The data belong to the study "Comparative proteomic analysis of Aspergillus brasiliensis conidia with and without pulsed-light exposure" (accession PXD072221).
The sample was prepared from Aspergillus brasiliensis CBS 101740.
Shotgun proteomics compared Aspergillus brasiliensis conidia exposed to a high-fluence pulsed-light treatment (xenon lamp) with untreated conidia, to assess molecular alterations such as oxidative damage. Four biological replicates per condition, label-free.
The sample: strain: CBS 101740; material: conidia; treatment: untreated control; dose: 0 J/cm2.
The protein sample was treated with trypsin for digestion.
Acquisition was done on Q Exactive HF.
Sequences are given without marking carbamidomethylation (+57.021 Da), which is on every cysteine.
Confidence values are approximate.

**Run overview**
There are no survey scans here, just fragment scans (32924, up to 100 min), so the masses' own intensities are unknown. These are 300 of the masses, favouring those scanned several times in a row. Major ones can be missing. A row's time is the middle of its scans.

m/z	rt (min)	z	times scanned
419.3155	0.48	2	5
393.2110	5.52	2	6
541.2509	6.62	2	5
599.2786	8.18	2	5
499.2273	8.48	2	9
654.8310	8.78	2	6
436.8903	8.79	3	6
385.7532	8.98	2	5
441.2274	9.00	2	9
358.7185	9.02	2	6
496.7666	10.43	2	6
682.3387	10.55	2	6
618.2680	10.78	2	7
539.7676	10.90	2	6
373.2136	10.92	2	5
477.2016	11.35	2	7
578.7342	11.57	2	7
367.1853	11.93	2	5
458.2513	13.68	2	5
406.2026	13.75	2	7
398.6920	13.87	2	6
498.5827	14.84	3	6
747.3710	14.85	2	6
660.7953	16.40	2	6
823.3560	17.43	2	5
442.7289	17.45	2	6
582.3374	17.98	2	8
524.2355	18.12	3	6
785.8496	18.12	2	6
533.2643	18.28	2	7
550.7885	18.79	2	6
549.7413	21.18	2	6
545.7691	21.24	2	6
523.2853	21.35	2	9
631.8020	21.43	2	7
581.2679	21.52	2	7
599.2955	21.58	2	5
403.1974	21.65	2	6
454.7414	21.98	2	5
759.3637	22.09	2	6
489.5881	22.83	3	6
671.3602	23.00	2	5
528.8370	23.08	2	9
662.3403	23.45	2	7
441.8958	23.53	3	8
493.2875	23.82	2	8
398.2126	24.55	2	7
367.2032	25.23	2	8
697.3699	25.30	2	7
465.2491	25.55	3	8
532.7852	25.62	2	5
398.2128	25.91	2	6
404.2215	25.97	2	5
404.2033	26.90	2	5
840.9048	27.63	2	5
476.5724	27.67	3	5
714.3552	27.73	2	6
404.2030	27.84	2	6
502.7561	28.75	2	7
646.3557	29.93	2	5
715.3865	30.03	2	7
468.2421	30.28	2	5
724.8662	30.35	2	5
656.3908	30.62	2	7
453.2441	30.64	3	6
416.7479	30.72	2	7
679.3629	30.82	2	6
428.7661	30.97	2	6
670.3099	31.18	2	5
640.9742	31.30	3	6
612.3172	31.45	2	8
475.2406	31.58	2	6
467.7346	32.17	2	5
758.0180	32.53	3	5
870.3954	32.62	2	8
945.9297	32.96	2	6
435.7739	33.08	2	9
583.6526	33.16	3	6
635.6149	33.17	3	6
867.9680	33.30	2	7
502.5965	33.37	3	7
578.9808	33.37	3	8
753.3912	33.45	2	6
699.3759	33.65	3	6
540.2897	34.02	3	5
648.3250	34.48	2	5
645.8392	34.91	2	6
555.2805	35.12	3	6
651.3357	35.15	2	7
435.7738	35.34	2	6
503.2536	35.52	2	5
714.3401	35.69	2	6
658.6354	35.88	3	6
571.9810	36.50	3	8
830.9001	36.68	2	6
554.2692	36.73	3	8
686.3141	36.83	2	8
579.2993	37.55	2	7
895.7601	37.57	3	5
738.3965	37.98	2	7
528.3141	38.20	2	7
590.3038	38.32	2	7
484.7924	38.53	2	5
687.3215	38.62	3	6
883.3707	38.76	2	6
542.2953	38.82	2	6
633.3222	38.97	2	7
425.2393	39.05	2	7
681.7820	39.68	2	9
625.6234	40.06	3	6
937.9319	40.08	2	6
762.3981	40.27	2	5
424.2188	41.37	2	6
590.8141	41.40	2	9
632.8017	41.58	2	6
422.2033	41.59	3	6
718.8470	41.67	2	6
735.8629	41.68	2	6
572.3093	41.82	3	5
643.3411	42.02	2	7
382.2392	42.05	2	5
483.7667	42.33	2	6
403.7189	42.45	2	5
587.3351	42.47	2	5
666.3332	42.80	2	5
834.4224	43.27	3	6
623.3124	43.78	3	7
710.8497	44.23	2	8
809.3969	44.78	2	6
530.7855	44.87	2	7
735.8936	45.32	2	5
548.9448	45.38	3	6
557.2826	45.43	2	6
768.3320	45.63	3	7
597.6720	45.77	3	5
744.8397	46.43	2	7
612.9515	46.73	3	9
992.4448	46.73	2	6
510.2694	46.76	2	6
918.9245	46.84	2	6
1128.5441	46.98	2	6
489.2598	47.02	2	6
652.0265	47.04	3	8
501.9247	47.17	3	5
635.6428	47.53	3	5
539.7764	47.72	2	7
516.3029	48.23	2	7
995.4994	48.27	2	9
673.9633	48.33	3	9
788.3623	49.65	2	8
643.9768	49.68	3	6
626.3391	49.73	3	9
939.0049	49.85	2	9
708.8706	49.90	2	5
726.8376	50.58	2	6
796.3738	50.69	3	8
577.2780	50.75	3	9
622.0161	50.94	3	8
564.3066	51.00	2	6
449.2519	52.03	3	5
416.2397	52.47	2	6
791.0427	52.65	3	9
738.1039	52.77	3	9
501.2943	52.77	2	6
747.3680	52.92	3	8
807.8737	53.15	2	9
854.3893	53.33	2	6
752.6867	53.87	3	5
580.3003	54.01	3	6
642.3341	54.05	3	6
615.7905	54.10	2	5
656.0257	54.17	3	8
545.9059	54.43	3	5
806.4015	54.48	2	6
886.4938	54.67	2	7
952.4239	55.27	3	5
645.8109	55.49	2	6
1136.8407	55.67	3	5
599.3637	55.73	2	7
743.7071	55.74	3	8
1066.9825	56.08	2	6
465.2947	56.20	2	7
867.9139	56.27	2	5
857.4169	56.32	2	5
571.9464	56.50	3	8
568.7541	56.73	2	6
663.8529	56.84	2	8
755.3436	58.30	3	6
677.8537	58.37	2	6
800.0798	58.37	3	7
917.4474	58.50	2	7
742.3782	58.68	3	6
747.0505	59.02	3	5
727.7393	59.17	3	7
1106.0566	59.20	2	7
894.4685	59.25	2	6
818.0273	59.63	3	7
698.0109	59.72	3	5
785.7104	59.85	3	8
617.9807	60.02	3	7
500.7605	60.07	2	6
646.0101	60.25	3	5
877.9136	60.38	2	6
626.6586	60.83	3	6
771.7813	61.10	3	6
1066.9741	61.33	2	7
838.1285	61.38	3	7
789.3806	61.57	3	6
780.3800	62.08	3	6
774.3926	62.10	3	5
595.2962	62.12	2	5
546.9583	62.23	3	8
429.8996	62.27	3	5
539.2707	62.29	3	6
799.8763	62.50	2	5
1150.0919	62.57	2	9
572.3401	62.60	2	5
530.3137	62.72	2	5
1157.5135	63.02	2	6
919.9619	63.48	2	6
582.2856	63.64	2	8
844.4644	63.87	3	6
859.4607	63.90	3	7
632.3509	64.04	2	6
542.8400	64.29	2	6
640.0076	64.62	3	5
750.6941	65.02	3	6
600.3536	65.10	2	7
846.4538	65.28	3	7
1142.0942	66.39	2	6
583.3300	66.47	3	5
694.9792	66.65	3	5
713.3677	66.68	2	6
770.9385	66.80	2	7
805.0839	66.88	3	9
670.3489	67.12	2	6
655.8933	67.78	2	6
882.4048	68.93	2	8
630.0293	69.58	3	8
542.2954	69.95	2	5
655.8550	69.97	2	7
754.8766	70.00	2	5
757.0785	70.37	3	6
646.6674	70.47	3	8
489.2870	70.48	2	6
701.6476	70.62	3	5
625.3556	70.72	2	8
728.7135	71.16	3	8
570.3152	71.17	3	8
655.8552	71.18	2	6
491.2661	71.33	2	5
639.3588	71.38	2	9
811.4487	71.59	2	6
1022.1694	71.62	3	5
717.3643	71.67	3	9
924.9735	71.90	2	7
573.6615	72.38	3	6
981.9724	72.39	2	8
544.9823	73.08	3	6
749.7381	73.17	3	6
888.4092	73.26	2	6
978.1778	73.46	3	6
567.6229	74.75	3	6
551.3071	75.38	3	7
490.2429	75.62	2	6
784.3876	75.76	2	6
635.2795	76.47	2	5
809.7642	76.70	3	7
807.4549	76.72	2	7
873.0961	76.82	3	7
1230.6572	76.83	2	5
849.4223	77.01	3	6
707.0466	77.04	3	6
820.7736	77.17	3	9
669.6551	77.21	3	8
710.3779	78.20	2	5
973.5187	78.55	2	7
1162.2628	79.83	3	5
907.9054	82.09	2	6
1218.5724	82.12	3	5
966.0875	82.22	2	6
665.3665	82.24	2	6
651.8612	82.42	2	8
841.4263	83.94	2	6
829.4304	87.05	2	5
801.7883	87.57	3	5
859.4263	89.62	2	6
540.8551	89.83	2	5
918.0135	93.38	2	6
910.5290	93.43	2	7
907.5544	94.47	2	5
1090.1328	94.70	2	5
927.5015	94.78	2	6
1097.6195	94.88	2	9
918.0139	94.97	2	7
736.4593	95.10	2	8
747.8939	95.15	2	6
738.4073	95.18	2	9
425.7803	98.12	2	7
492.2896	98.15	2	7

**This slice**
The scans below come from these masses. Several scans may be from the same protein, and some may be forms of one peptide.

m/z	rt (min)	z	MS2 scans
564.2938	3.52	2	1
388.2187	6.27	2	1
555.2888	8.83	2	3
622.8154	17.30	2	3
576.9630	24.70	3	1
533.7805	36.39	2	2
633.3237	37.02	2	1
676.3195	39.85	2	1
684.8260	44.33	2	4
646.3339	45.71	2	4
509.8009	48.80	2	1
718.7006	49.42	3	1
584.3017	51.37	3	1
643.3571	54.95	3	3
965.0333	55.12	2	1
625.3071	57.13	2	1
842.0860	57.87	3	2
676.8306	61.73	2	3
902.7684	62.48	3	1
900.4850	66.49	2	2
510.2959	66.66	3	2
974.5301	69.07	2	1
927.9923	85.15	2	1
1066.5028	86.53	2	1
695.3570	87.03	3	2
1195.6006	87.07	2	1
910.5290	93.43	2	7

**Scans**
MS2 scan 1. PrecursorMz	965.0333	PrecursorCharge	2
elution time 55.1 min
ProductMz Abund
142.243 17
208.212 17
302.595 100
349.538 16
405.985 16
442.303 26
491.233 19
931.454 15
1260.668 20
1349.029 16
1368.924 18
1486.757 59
Fragment assignments:
mz,ion
442.303,b4
1260.668,y12
1486.757,y14
ID: KLTVPEPSTAETELATLK via the M+1 peak
Assignment confidence: tentative, 60%
Not ruled out: none of these, tentative, 40%
Source protein: Eisosome protein 1 (ASPBRDRAFT_45014, A0A1L9UGF9), if the peptide is right

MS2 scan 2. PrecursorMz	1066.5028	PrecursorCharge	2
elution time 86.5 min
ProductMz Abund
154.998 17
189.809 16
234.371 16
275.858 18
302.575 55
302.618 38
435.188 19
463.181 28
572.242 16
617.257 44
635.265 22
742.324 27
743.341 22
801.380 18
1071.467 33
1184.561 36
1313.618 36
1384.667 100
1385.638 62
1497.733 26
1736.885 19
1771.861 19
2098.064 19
Fragment assignments:
mz,ion
742.324,y6
1071.467,y9
1184.561,y10
1313.618,y11
1384.667,y12
1497.733,y13
ID: LAFDDAIAELDTLSEESYK via the M+2 peak
Assignment confidence: fairly confident, 90%
Source protein: 14-3-3 domain-containing protein (ASPBRDRAFT_123840, A0A1L9UM95)

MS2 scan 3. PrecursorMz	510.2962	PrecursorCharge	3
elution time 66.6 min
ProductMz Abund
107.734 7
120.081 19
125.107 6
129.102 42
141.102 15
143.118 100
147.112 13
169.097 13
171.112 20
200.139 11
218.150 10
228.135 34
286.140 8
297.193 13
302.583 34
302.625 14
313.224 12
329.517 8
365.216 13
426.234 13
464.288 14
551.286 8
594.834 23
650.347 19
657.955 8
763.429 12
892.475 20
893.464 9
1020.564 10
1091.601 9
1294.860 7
Fragment assignments:
mz,ion
120.081,F immonium
129.102,y1-H2O
141.102,internal PA-CO
143.118,a2
147.112,y1
169.097,internal PA
171.112,b2
200.139,a3
218.150,y2
228.135,b3
286.140,internal ADV
297.193,internal PAK
365.216,y3
426.234,internal PAKE
464.288,y4
594.834,y11²⁺
650.347,y6
763.429,y7
892.475,y8
1020.564,y9
1091.601,y10
ID: GLGLPAKEIADVFAK
Assignment confidence: confident, 99%
Source protein: 6-phosphogluconate dehydrogenase, decarboxylating (ASPBRDRAFT_70964, A0A1L9V0W5)

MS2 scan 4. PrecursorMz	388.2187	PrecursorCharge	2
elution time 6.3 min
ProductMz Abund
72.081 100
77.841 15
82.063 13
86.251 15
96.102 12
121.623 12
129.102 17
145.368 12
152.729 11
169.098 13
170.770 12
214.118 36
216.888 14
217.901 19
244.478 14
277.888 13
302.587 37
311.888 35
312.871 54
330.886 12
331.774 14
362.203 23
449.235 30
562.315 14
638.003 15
Fragment assignments:
mz,ion
72.081,V immonium
129.102,y1-H2O
214.118,b2
362.203,y3
449.235,y4
562.315,y5
ID: VNISSQK
Assignment confidence: fairly confident, 95%
Source protein: Eisosome protein 1 (ASPBRDRAFT_45014, A0A1L9UGF9)

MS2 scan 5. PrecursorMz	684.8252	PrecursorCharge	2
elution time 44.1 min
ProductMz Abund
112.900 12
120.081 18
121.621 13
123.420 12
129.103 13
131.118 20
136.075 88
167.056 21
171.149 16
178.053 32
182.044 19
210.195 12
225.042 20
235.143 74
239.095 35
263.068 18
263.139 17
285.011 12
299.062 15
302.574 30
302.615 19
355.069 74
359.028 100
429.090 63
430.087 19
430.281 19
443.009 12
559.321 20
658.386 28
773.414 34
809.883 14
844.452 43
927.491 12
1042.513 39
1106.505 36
Fragment assignments:
mz,ion
136.075,Y immonium
235.143,a2
263.139,b2
430.281,y4
559.321,y5
658.386,y6
773.414,y7
844.452,y8
927.491,y9-CH4SO
1042.513,y10-CH4SO
1106.505,y10
ID: YVDM(ox)ADVEAIAR
Assignment confidence: confident, 99%
Source protein: Eisosome protein 1 (ASPBRDRAFT_45014, A0A1L9UGF9)

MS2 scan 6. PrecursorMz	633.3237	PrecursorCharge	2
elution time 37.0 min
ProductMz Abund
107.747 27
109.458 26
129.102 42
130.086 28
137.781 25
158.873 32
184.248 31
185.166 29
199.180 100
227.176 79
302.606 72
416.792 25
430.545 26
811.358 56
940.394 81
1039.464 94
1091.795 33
Fragment assignments:
mz,ion
199.180,a2
227.176,b2
811.358,y6
940.394,y7
1039.464,y8
ID: LLVEYQTDER
Assignment confidence: fairly confident, 90%
Source protein: Alpha/beta-glucosidase agdC (ASPBRDRAFT_120339, A0A1L9US69)

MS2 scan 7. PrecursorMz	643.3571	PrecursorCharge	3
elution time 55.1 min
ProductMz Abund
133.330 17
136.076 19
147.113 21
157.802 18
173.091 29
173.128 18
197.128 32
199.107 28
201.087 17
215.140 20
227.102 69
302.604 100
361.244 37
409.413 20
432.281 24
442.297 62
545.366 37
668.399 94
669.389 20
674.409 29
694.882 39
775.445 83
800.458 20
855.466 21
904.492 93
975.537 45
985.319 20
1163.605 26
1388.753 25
Fragment assignments:
mz,ion
147.113,y1
173.091,internal TA
197.128,internal VP
199.107,internal PE-CO
201.087,internal AE
215.140,internal LT
227.102,internal PE
361.244,y3
432.281,y4
442.297,b4
545.366,y5
668.399,b6
674.409,y6
775.445,y7
904.492,y8
975.537,y9
1163.605,y11
ID: KLTVPEPSTAETELATLK
Assignment confidence: confident, 99%
Source protein: Eisosome protein 1 (ASPBRDRAFT_45014, A0A1L9UGF9)

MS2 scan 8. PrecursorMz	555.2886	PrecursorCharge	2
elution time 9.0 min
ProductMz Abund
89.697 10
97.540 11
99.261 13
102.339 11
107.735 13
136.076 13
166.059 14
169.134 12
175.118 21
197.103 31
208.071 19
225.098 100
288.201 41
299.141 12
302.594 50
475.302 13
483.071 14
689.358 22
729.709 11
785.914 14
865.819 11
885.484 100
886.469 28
Fragment assignments:
mz,ion
175.118,y1
197.103,a2
225.098,b2
288.201,y2
689.358,y6
885.484,y8
ID: SHPVTANDLR
Assignment confidence: fairly confident, 90%
Source protein: Eisosome protein 1 (ASPBRDRAFT_45014, A0A1L9UGF9)

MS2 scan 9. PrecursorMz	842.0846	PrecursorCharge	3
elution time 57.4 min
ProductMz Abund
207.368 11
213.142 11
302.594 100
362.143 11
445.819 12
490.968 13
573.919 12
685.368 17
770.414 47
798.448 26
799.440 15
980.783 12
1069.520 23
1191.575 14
Fragment assignments:
mz,ion
685.368,b6
770.414,y8
798.448,b7
1069.520,y11
ID: AYLSHILPSETDQPSDPAAAVEGR
Assignment confidence: tentative, 60%
Not ruled out: none of these, tentative, 40%
Source protein: Uncharacterized protein (ASPBRDRAFT_47839, A0A1L9U6K2), if the peptide is right

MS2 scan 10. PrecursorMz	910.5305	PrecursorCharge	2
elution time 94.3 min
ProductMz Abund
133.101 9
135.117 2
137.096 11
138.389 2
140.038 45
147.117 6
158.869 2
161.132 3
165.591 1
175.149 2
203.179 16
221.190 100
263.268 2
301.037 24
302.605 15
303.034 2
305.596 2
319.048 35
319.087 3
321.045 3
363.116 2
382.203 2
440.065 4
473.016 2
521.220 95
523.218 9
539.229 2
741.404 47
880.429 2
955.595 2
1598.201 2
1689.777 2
Fragment assignments: none made
ID: no peptide assigned

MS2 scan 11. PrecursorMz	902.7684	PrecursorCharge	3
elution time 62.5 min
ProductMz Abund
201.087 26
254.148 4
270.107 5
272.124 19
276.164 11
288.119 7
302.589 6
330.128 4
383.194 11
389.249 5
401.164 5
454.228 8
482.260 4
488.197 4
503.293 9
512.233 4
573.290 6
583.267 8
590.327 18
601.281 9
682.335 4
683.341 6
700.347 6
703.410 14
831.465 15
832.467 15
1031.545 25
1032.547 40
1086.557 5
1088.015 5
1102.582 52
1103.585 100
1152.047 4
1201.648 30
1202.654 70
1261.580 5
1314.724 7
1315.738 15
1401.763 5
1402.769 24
Fragment assignments:
mz,ion
254.148,b3-H2O
276.164,y2
1088.015,y18²⁺
1152.047,y19²⁺
ID: LASMQDEAAIYREYYGIEPQTTR via the M+1 peak
Assignment confidence: tentative, 50%
Not ruled out: none of these, tentative, 50%
Source protein: Eisosome protein 1 (ASPBRDRAFT_45014, A0A1L9UGF9), if the peptide is right

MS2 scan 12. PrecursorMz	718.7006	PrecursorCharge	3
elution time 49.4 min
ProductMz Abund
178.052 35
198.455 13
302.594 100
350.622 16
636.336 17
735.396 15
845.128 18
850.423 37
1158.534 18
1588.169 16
Fragment assignments:
mz,ion
636.336,y6
735.396,y7
850.423,y8
ID: KDYVILGGGQAAMDVTTTSAR
Assignment confidence: tentative, 60%
Not ruled out: none of these, tentative, 40%
Source protein: Eukaryotic translation initiation factor 3 subunit I (TIF34, A0A1L9UVB5), if the peptide is right

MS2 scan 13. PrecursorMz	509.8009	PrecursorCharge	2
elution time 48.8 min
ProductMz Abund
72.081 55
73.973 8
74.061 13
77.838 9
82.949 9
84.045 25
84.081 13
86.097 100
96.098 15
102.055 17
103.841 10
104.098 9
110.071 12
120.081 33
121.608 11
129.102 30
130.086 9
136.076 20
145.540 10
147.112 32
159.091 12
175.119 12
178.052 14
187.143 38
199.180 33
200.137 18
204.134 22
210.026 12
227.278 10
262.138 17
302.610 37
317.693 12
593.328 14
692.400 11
Fragment assignments: none made
ID: unknown

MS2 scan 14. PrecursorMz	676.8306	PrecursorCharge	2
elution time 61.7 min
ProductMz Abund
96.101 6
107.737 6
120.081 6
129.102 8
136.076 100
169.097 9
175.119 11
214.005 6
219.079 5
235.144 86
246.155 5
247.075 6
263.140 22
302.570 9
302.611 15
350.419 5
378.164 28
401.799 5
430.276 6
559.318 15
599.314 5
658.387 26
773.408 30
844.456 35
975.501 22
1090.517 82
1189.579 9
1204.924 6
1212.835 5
Against scan 5, this peptide measures about 15.99 Da lighter. The peaks in common include that scan's b2, y4, y5, y6, y7 and y8. Moved by the same mass: scan 5's y10 to 1090.517.
Fragment assignments:
mz,ion
136.076,Y immonium
175.119,y1
219.079,internal DM-CO
235.144,a2
246.155,y2
247.075,internal DM
263.140,b2
378.164,b3
430.276,y4
559.318,y5
658.387,y6
773.408,y7
844.456,y8
975.501,y9
1090.517,y10
1189.579,y11
ID: YVDMADVEAIAR
Assignment confidence: confident, 99%
Source protein: Eisosome protein 1 (ASPBRDRAFT_45014, A0A1L9UGF9)

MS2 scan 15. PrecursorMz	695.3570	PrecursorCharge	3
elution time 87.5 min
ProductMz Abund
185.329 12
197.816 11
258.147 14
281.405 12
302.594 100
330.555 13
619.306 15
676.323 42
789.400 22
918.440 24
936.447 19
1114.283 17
Fragment assignments:
mz,ion
258.147,y2-H2O
619.306,b6
676.323,y7
789.400,y8
918.440,y9
936.447,b9-H2O
ID: ATGLEFFSTLVELGTNGAEK
Assignment confidence: tentative, 60%
Not ruled out: none of these, tentative, 40%
Source protein: malate dehydrogenase (ASPBRDRAFT_67945, A0A1L9UC22), if the peptide is right

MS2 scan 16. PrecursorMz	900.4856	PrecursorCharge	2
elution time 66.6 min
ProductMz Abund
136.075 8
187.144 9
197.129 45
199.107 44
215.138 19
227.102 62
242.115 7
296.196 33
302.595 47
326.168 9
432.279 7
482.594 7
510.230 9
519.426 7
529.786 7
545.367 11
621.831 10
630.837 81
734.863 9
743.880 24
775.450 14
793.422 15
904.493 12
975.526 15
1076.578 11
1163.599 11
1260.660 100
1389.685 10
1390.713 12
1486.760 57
Relative to scan 7, this peptide measures about 128.09 Da lighter. The peaks in common include that scan's y4, y5, y7, y8, y9 and y11.
Fragment assignments:
mz,ion
187.144,a2
197.129,b2-H2O
199.107,internal PE-CO
215.138,b2
227.102,internal PE
296.196,b3-H2O
326.168,internal VPE
432.279,y4
529.786,y10-H2O²⁺
545.367,y5
621.831,y12-H2O²⁺
630.837,y12²⁺
743.880,y14²⁺
775.450,y7
793.422,y15²⁺
904.493,y8
975.526,y9
1076.578,y10
1163.599,y11
1260.660,y12
1389.685,y13
1486.760,y14
ID: LTVPEPSTAETELATLK
Assignment confidence: confident, 99%
Source protein: Eisosome protein 1 (ASPBRDRAFT_45014, A0A1L9UGF9)

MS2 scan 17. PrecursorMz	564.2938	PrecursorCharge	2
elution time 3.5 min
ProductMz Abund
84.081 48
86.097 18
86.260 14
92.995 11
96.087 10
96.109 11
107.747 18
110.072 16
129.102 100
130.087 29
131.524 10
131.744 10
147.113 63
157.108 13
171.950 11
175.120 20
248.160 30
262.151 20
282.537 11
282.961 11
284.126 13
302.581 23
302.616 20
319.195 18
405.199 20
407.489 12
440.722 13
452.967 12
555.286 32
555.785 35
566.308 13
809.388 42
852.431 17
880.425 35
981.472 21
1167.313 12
Fragment assignments:
mz,ion
84.081,K-NH3 immonium
129.102,y1-H2O
130.087,y1-NH3
147.113,y1
248.160,y2
319.195,y3
405.199,b9²⁺
440.722,b10²⁺
555.286,prec-H2O²⁺
555.785,prec-NH3²⁺
566.308,b6
809.388,b9
852.431,a10
880.425,b10
981.472,b11
ID: RPSGPAGGEATK
Assignment confidence: fairly confident, 90%
Source protein: Eisosome protein 1 (ASPBRDRAFT_45014, A0A1L9UGF9)

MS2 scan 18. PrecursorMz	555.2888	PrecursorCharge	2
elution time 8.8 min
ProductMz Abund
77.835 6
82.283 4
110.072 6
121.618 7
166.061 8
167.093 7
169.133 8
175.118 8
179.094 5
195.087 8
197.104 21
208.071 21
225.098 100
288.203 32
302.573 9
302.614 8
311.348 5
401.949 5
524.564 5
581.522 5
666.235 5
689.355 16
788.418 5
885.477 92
The same precursor as scan 8 and at about the same time. Recurring here: scan 8's b2, y1, y2, y6 and y8.
Fragment assignments:
mz,ion
110.072,H immonium
175.118,y1
197.104,a2
225.098,b2
288.203,y2
689.355,y6
788.418,y7
885.477,y8
ID: SHPVTANDLR
Assignment confidence: confident, 99%
Source protein: Eisosome protein 1 (ASPBRDRAFT_45014, A0A1L9UGF9)

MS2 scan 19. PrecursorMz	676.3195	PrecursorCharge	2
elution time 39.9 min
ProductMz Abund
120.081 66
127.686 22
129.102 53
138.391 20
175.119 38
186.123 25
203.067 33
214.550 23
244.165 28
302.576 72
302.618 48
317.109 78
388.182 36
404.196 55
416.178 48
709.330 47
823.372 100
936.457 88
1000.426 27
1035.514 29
Fragment assignments:
mz,ion
120.081,F immonium
129.102,y1-H2O
203.067,b2
244.165,y2
317.109,b3
388.182,a4
404.196,y3
416.178,b4
709.330,y6
823.372,y7
936.457,y8
1035.514,y9
ID: SDNVINTGFCPK
Assignment confidence: confident, 99%
Source protein: Mannose-6-phosphate isomerase (ASPBRDRAFT_127322, A0A1L9UHV0)

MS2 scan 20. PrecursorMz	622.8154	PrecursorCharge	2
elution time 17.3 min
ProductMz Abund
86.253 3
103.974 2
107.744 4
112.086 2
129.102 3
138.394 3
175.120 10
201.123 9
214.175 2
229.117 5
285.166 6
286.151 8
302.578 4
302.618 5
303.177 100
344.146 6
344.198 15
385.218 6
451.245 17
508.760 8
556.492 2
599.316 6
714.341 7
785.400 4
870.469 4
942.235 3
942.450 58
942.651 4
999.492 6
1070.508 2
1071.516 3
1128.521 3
Fragment assignments:
mz,ion
112.086,R-NH3 immonium
175.120,y1
201.123,a2
229.117,b2
285.166,y2-H2O
286.151,y2-NH3
303.177,y2
344.146,b3
344.198,y5²⁺
385.218,internal DRL
451.245,y7²⁺
508.760,y8²⁺
714.341,b6
942.450,b8
999.492,y8-NH3
1070.508,b9
1071.516,b9 13C
1128.521,y9-NH3
ID: VEDVDRLDQR
Assignment confidence: confident, 99%
Source protein: Glycogen phosphorylase, muscle form (PYGM, P00489, Oryctolagus cuniculus), a common contaminant

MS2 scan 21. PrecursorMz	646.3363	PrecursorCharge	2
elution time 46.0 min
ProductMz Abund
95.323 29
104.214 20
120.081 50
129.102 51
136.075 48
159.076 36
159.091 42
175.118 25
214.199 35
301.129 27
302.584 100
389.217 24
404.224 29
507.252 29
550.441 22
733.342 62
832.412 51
Fragment assignments:
mz,ion
120.081,F immonium
175.118,y1
389.217,b3
404.224,y4
507.252,y10-H2O²⁺
733.342,y7
832.412,y8
ID: LFQAVVDDAASR
Assignment confidence: fairly confident, 90%
Source protein: Uncharacterized protein (ASPBRDRAFT_205826, A0A1L9UPX4)

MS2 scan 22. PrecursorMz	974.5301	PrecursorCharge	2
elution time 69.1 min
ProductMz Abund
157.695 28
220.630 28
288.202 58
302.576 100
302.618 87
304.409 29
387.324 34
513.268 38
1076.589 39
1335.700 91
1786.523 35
Fragment assignments:
mz,ion
288.202,y2
513.268,b6
1076.589,y10
1335.700,y13
ID: AEAGLAVSTATTTASLVDIR via the M+1 peak
Assignment confidence: tentative, 60%
Not ruled out: none of these, tentative, 40%
Source protein: Spermatogenesis-associated protein 20-like TRX domain-containing protein (ASPBRDRAFT_194611, A0A1L9UPU2), if the peptide is right

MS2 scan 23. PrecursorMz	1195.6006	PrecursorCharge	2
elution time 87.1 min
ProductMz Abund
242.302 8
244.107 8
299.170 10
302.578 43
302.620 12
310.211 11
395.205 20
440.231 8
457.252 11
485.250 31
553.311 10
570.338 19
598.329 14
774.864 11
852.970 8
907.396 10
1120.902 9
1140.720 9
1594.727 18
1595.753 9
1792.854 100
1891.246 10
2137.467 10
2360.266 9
Fragment assignments:
mz,ion
244.107,internal WG
395.205,y3
457.252,a5
485.250,b5
570.338,a6
598.329,b6
907.396,y7
1594.727,y14
1792.854,y16
ID: GALWGIPTPAFSTALSFYDGYR
Assignment confidence: tentative, 60%
Not ruled out: none of these, tentative, 40%
Source protein: 6-phosphogluconate dehydrogenase, decarboxylating (ASPBRDRAFT_70964, A0A1L9V0W5), if the peptide is right

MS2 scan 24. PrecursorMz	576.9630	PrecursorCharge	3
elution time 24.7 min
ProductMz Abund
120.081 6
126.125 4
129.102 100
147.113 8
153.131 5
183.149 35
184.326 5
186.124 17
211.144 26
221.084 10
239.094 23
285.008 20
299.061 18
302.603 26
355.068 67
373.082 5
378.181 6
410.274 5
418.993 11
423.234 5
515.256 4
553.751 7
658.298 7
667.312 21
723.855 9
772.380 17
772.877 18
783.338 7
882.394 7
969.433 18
Fragment assignments:
mz,ion
120.081,F immonium
129.102,y1-H2O
147.113,y1
186.124,b2
378.181,y3
515.256,y14³⁺
553.751,y9²⁺
667.312,y12²⁺
723.855,y13²⁺
772.380,y14²⁺
772.877,y14²⁺ 13C
783.338,y6
882.394,y7
969.433,y8
ID: GKPIVGAHSVEEFCAK
Assignment confidence: confident, 99%
Source protein: 6-phosphogluconate dehydrogenase, decarboxylating (ASPBRDRAFT_70964, A0A1L9V0W5)

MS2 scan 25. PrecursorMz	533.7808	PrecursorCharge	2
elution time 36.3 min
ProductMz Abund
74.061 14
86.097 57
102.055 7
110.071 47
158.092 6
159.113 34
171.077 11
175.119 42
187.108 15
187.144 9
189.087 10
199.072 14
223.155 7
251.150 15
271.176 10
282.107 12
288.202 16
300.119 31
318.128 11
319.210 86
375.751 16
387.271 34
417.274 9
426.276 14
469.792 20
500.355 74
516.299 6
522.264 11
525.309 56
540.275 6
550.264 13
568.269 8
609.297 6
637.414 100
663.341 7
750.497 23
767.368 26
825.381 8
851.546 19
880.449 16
Fragment assignments: none made
ID: no peptide assigned

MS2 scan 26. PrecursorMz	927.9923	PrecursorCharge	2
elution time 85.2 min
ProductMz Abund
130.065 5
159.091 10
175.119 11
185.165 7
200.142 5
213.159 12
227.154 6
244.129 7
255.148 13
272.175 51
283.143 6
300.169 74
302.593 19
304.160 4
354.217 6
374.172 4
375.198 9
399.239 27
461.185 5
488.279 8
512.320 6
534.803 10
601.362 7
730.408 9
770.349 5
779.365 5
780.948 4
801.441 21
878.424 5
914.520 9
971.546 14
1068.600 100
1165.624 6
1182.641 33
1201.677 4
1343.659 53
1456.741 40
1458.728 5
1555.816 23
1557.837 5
Fragment assignments:
mz,ion
159.091,W immonium
175.119,y1
185.165,internal LV-CO
213.159,internal LV
272.175,a2
300.169,b2
304.160,y2
375.198,y3
399.239,b3
488.279,y4
512.320,b4
534.803,y10²⁺
601.362,y5
730.408,y6
770.349,b6-NH3
801.441,y7
914.520,y8
971.546,y9
1068.600,y10
1165.624,y11-H2O
1343.659,y12
1456.741,y13
1555.816,y14
ID: WLVLCN(deam)PGLAEIIAER
Assignment confidence: confident, 99%
Source protein: Glycogen phosphorylase, muscle form (PYGM, P00489, Oryctolagus cuniculus), a common contaminant

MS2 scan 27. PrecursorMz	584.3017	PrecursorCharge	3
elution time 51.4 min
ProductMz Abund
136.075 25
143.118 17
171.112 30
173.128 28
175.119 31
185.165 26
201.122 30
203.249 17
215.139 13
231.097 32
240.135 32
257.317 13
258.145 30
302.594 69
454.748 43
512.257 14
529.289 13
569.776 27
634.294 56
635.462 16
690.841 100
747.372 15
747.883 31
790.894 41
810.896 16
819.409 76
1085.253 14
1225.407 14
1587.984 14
Fragment assignments:
mz,ion
136.075,Y immonium
143.118,a2
171.112,b2
173.128,internal SL-CO
175.119,y1
201.122,internal SL
215.139,internal TL
240.135,b3-H2O
258.145,b3
454.748,y7²⁺
512.257,y8²⁺
569.776,y9²⁺
634.294,y10²⁺
690.841,y11²⁺
747.372,y12²⁺
790.894,y13²⁺
810.896,y14-NH3²⁺
819.409,y14²⁺
ID: LGSLLEDDEYRTLAR
Assignment confidence: confident, 99%
Source protein: Spermatogenesis-associated protein 20-like TRX domain-containing protein (ASPBRDRAFT_194611, A0A1L9UPU2)

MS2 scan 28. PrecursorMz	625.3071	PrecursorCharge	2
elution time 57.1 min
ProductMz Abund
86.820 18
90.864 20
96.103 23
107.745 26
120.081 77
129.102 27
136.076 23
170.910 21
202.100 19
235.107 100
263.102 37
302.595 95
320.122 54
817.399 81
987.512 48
Fragment assignments:
mz,ion
120.081,F immonium
235.107,a2
263.102,b2
320.122,b3
817.399,y7
987.512,y9
ID: DFGLGEEEVVR
Assignment confidence: fairly confident, 90%
Source protein: Spermatogenesis-associated protein 20-like TRX domain-containing protein (ASPBRDRAFT_194611, A0A1L9UPU2)

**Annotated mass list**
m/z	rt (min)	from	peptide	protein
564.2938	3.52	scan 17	RPSGPAGGEATK	Eisosome protein 1 (A0A1L9UGF9)
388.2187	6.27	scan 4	VNISSQK	Eisosome protein 1 (A0A1L9UGF9)
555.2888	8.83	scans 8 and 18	SHPVTANDLR	Eisosome protein 1 (A0A1L9UGF9)
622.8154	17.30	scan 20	VEDVDRLDQR	PYGM of Oryctolagus cuniculus, a contaminant
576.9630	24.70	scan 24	GKPIVGAHSVEEFCAK	6-phosphogluconate dehydrogenase, decarboxylating (A0A1L9V0W5)
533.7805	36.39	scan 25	no label	-
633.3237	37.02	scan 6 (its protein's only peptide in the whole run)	LLVEYQTDER	Alpha/beta-glucosidase agdC (A0A1L9US69) (rests on one peptide)
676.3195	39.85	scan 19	SDNVINTGFCPK	Mannose-6-phosphate isomerase (A0A1L9UHV0)
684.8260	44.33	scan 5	YVDM(ox)ADVEAIAR	Eisosome protein 1 (A0A1L9UGF9)
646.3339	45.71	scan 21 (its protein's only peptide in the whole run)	LFQAVVDDAASR	Uncharacterized protein (A0A1L9UPX4) (rests on one peptide)
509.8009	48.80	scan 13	no label	-
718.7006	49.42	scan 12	KDYVILGGGQAAMDVTTTSAR (uncertain)	TIF34, if the peptide is right
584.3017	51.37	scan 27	LGSLLEDDEYRTLAR	Spermatogenesis-associated protein 20-like TRX domain-containing protein (A0A1L9UPU2)
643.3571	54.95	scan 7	KLTVPEPSTAETELATLK	Eisosome protein 1 (A0A1L9UGF9)
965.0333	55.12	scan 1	KLTVPEPSTAETELATLK via the M+1 peak (uncertain)	Eisosome protein 1 (A0A1L9UGF9), if the peptide is right
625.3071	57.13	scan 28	DFGLGEEEVVR	Spermatogenesis-associated protein 20-like TRX domain-containing protein (A0A1L9UPU2)
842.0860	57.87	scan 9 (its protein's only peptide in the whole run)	AYLSHILPSETDQPSDPAAAVEGR (uncertain)	Uncharacterized protein (A0A1L9U6K2), if the peptide is right (rests on one peptide)
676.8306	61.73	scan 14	YVDMADVEAIAR	Eisosome protein 1 (A0A1L9UGF9)
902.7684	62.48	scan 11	LASMQDEAAIYREYYGIEPQTTR via the M+1 peak (uncertain)	Eisosome protein 1 (A0A1L9UGF9), if the peptide is right
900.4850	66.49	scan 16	LTVPEPSTAETELATLK	Eisosome protein 1 (A0A1L9UGF9)
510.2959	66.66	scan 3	GLGLPAKEIADVFAK	6-phosphogluconate dehydrogenase, decarboxylating (A0A1L9V0W5)
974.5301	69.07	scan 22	AEAGLAVSTATTTASLVDIR via the M+1 peak (uncertain)	Spermatogenesis-associated protein 20-like TRX domain-containing protein (A0A1L9UPU2), if the peptide is right
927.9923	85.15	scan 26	WLVLCN(deam)PGLAEIIAER	PYGM of Oryctolagus cuniculus, a contaminant
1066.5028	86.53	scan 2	LAFDDAIAELDTLSEESYK via the M+2 peak	14-3-3 domain-containing protein (A0A1L9UM95)
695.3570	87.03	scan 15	ATGLEFFSTLVELGTNGAEK (uncertain)	malate dehydrogenase (A0A1L9UC22), if the peptide is right
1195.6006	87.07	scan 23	GALWGIPTPAFSTALSFYDGYR (uncertain)	6-phosphogluconate dehydrogenase, decarboxylating (A0A1L9V0W5), if the peptide is right
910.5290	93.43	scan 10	no label	-

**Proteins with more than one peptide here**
- Scans 3 and 24: 2 peptides of 6-phosphogluconate dehydrogenase, decarboxylating (ASPBRDRAFT_70964, A0A1L9V0W5). These scans cover residues 69-84 and 227-241 of its 508 residues. Scan 23 may belong here too.
- Scans 4, 5, 7, 8, 14, 16, 17 and 18: 6 peptides of Eisosome protein 1 (ASPBRDRAFT_45014, A0A1L9UGF9). These scans cover residues 41-58, 421-439, 584-595 and 738-747 of its 856 residues. Scans 1 and 11 may belong here too.
- Scans 20 and 26: 2 peptides of Glycogen phosphorylase, muscle form (PYGM, P00489, Oryctolagus cuniculus), a common contaminant. These scans cover residues 492-507 and 716-725 of its 843 residues.
- Scans 27 and 28: 2 peptides of Spermatogenesis-associated protein 20-like TRX domain-containing protein (ASPBRDRAFT_194611, A0A1L9UPU2). These scans cover residues 436-446 and 629-643 of its 784 residues. Scan 22 may belong here too.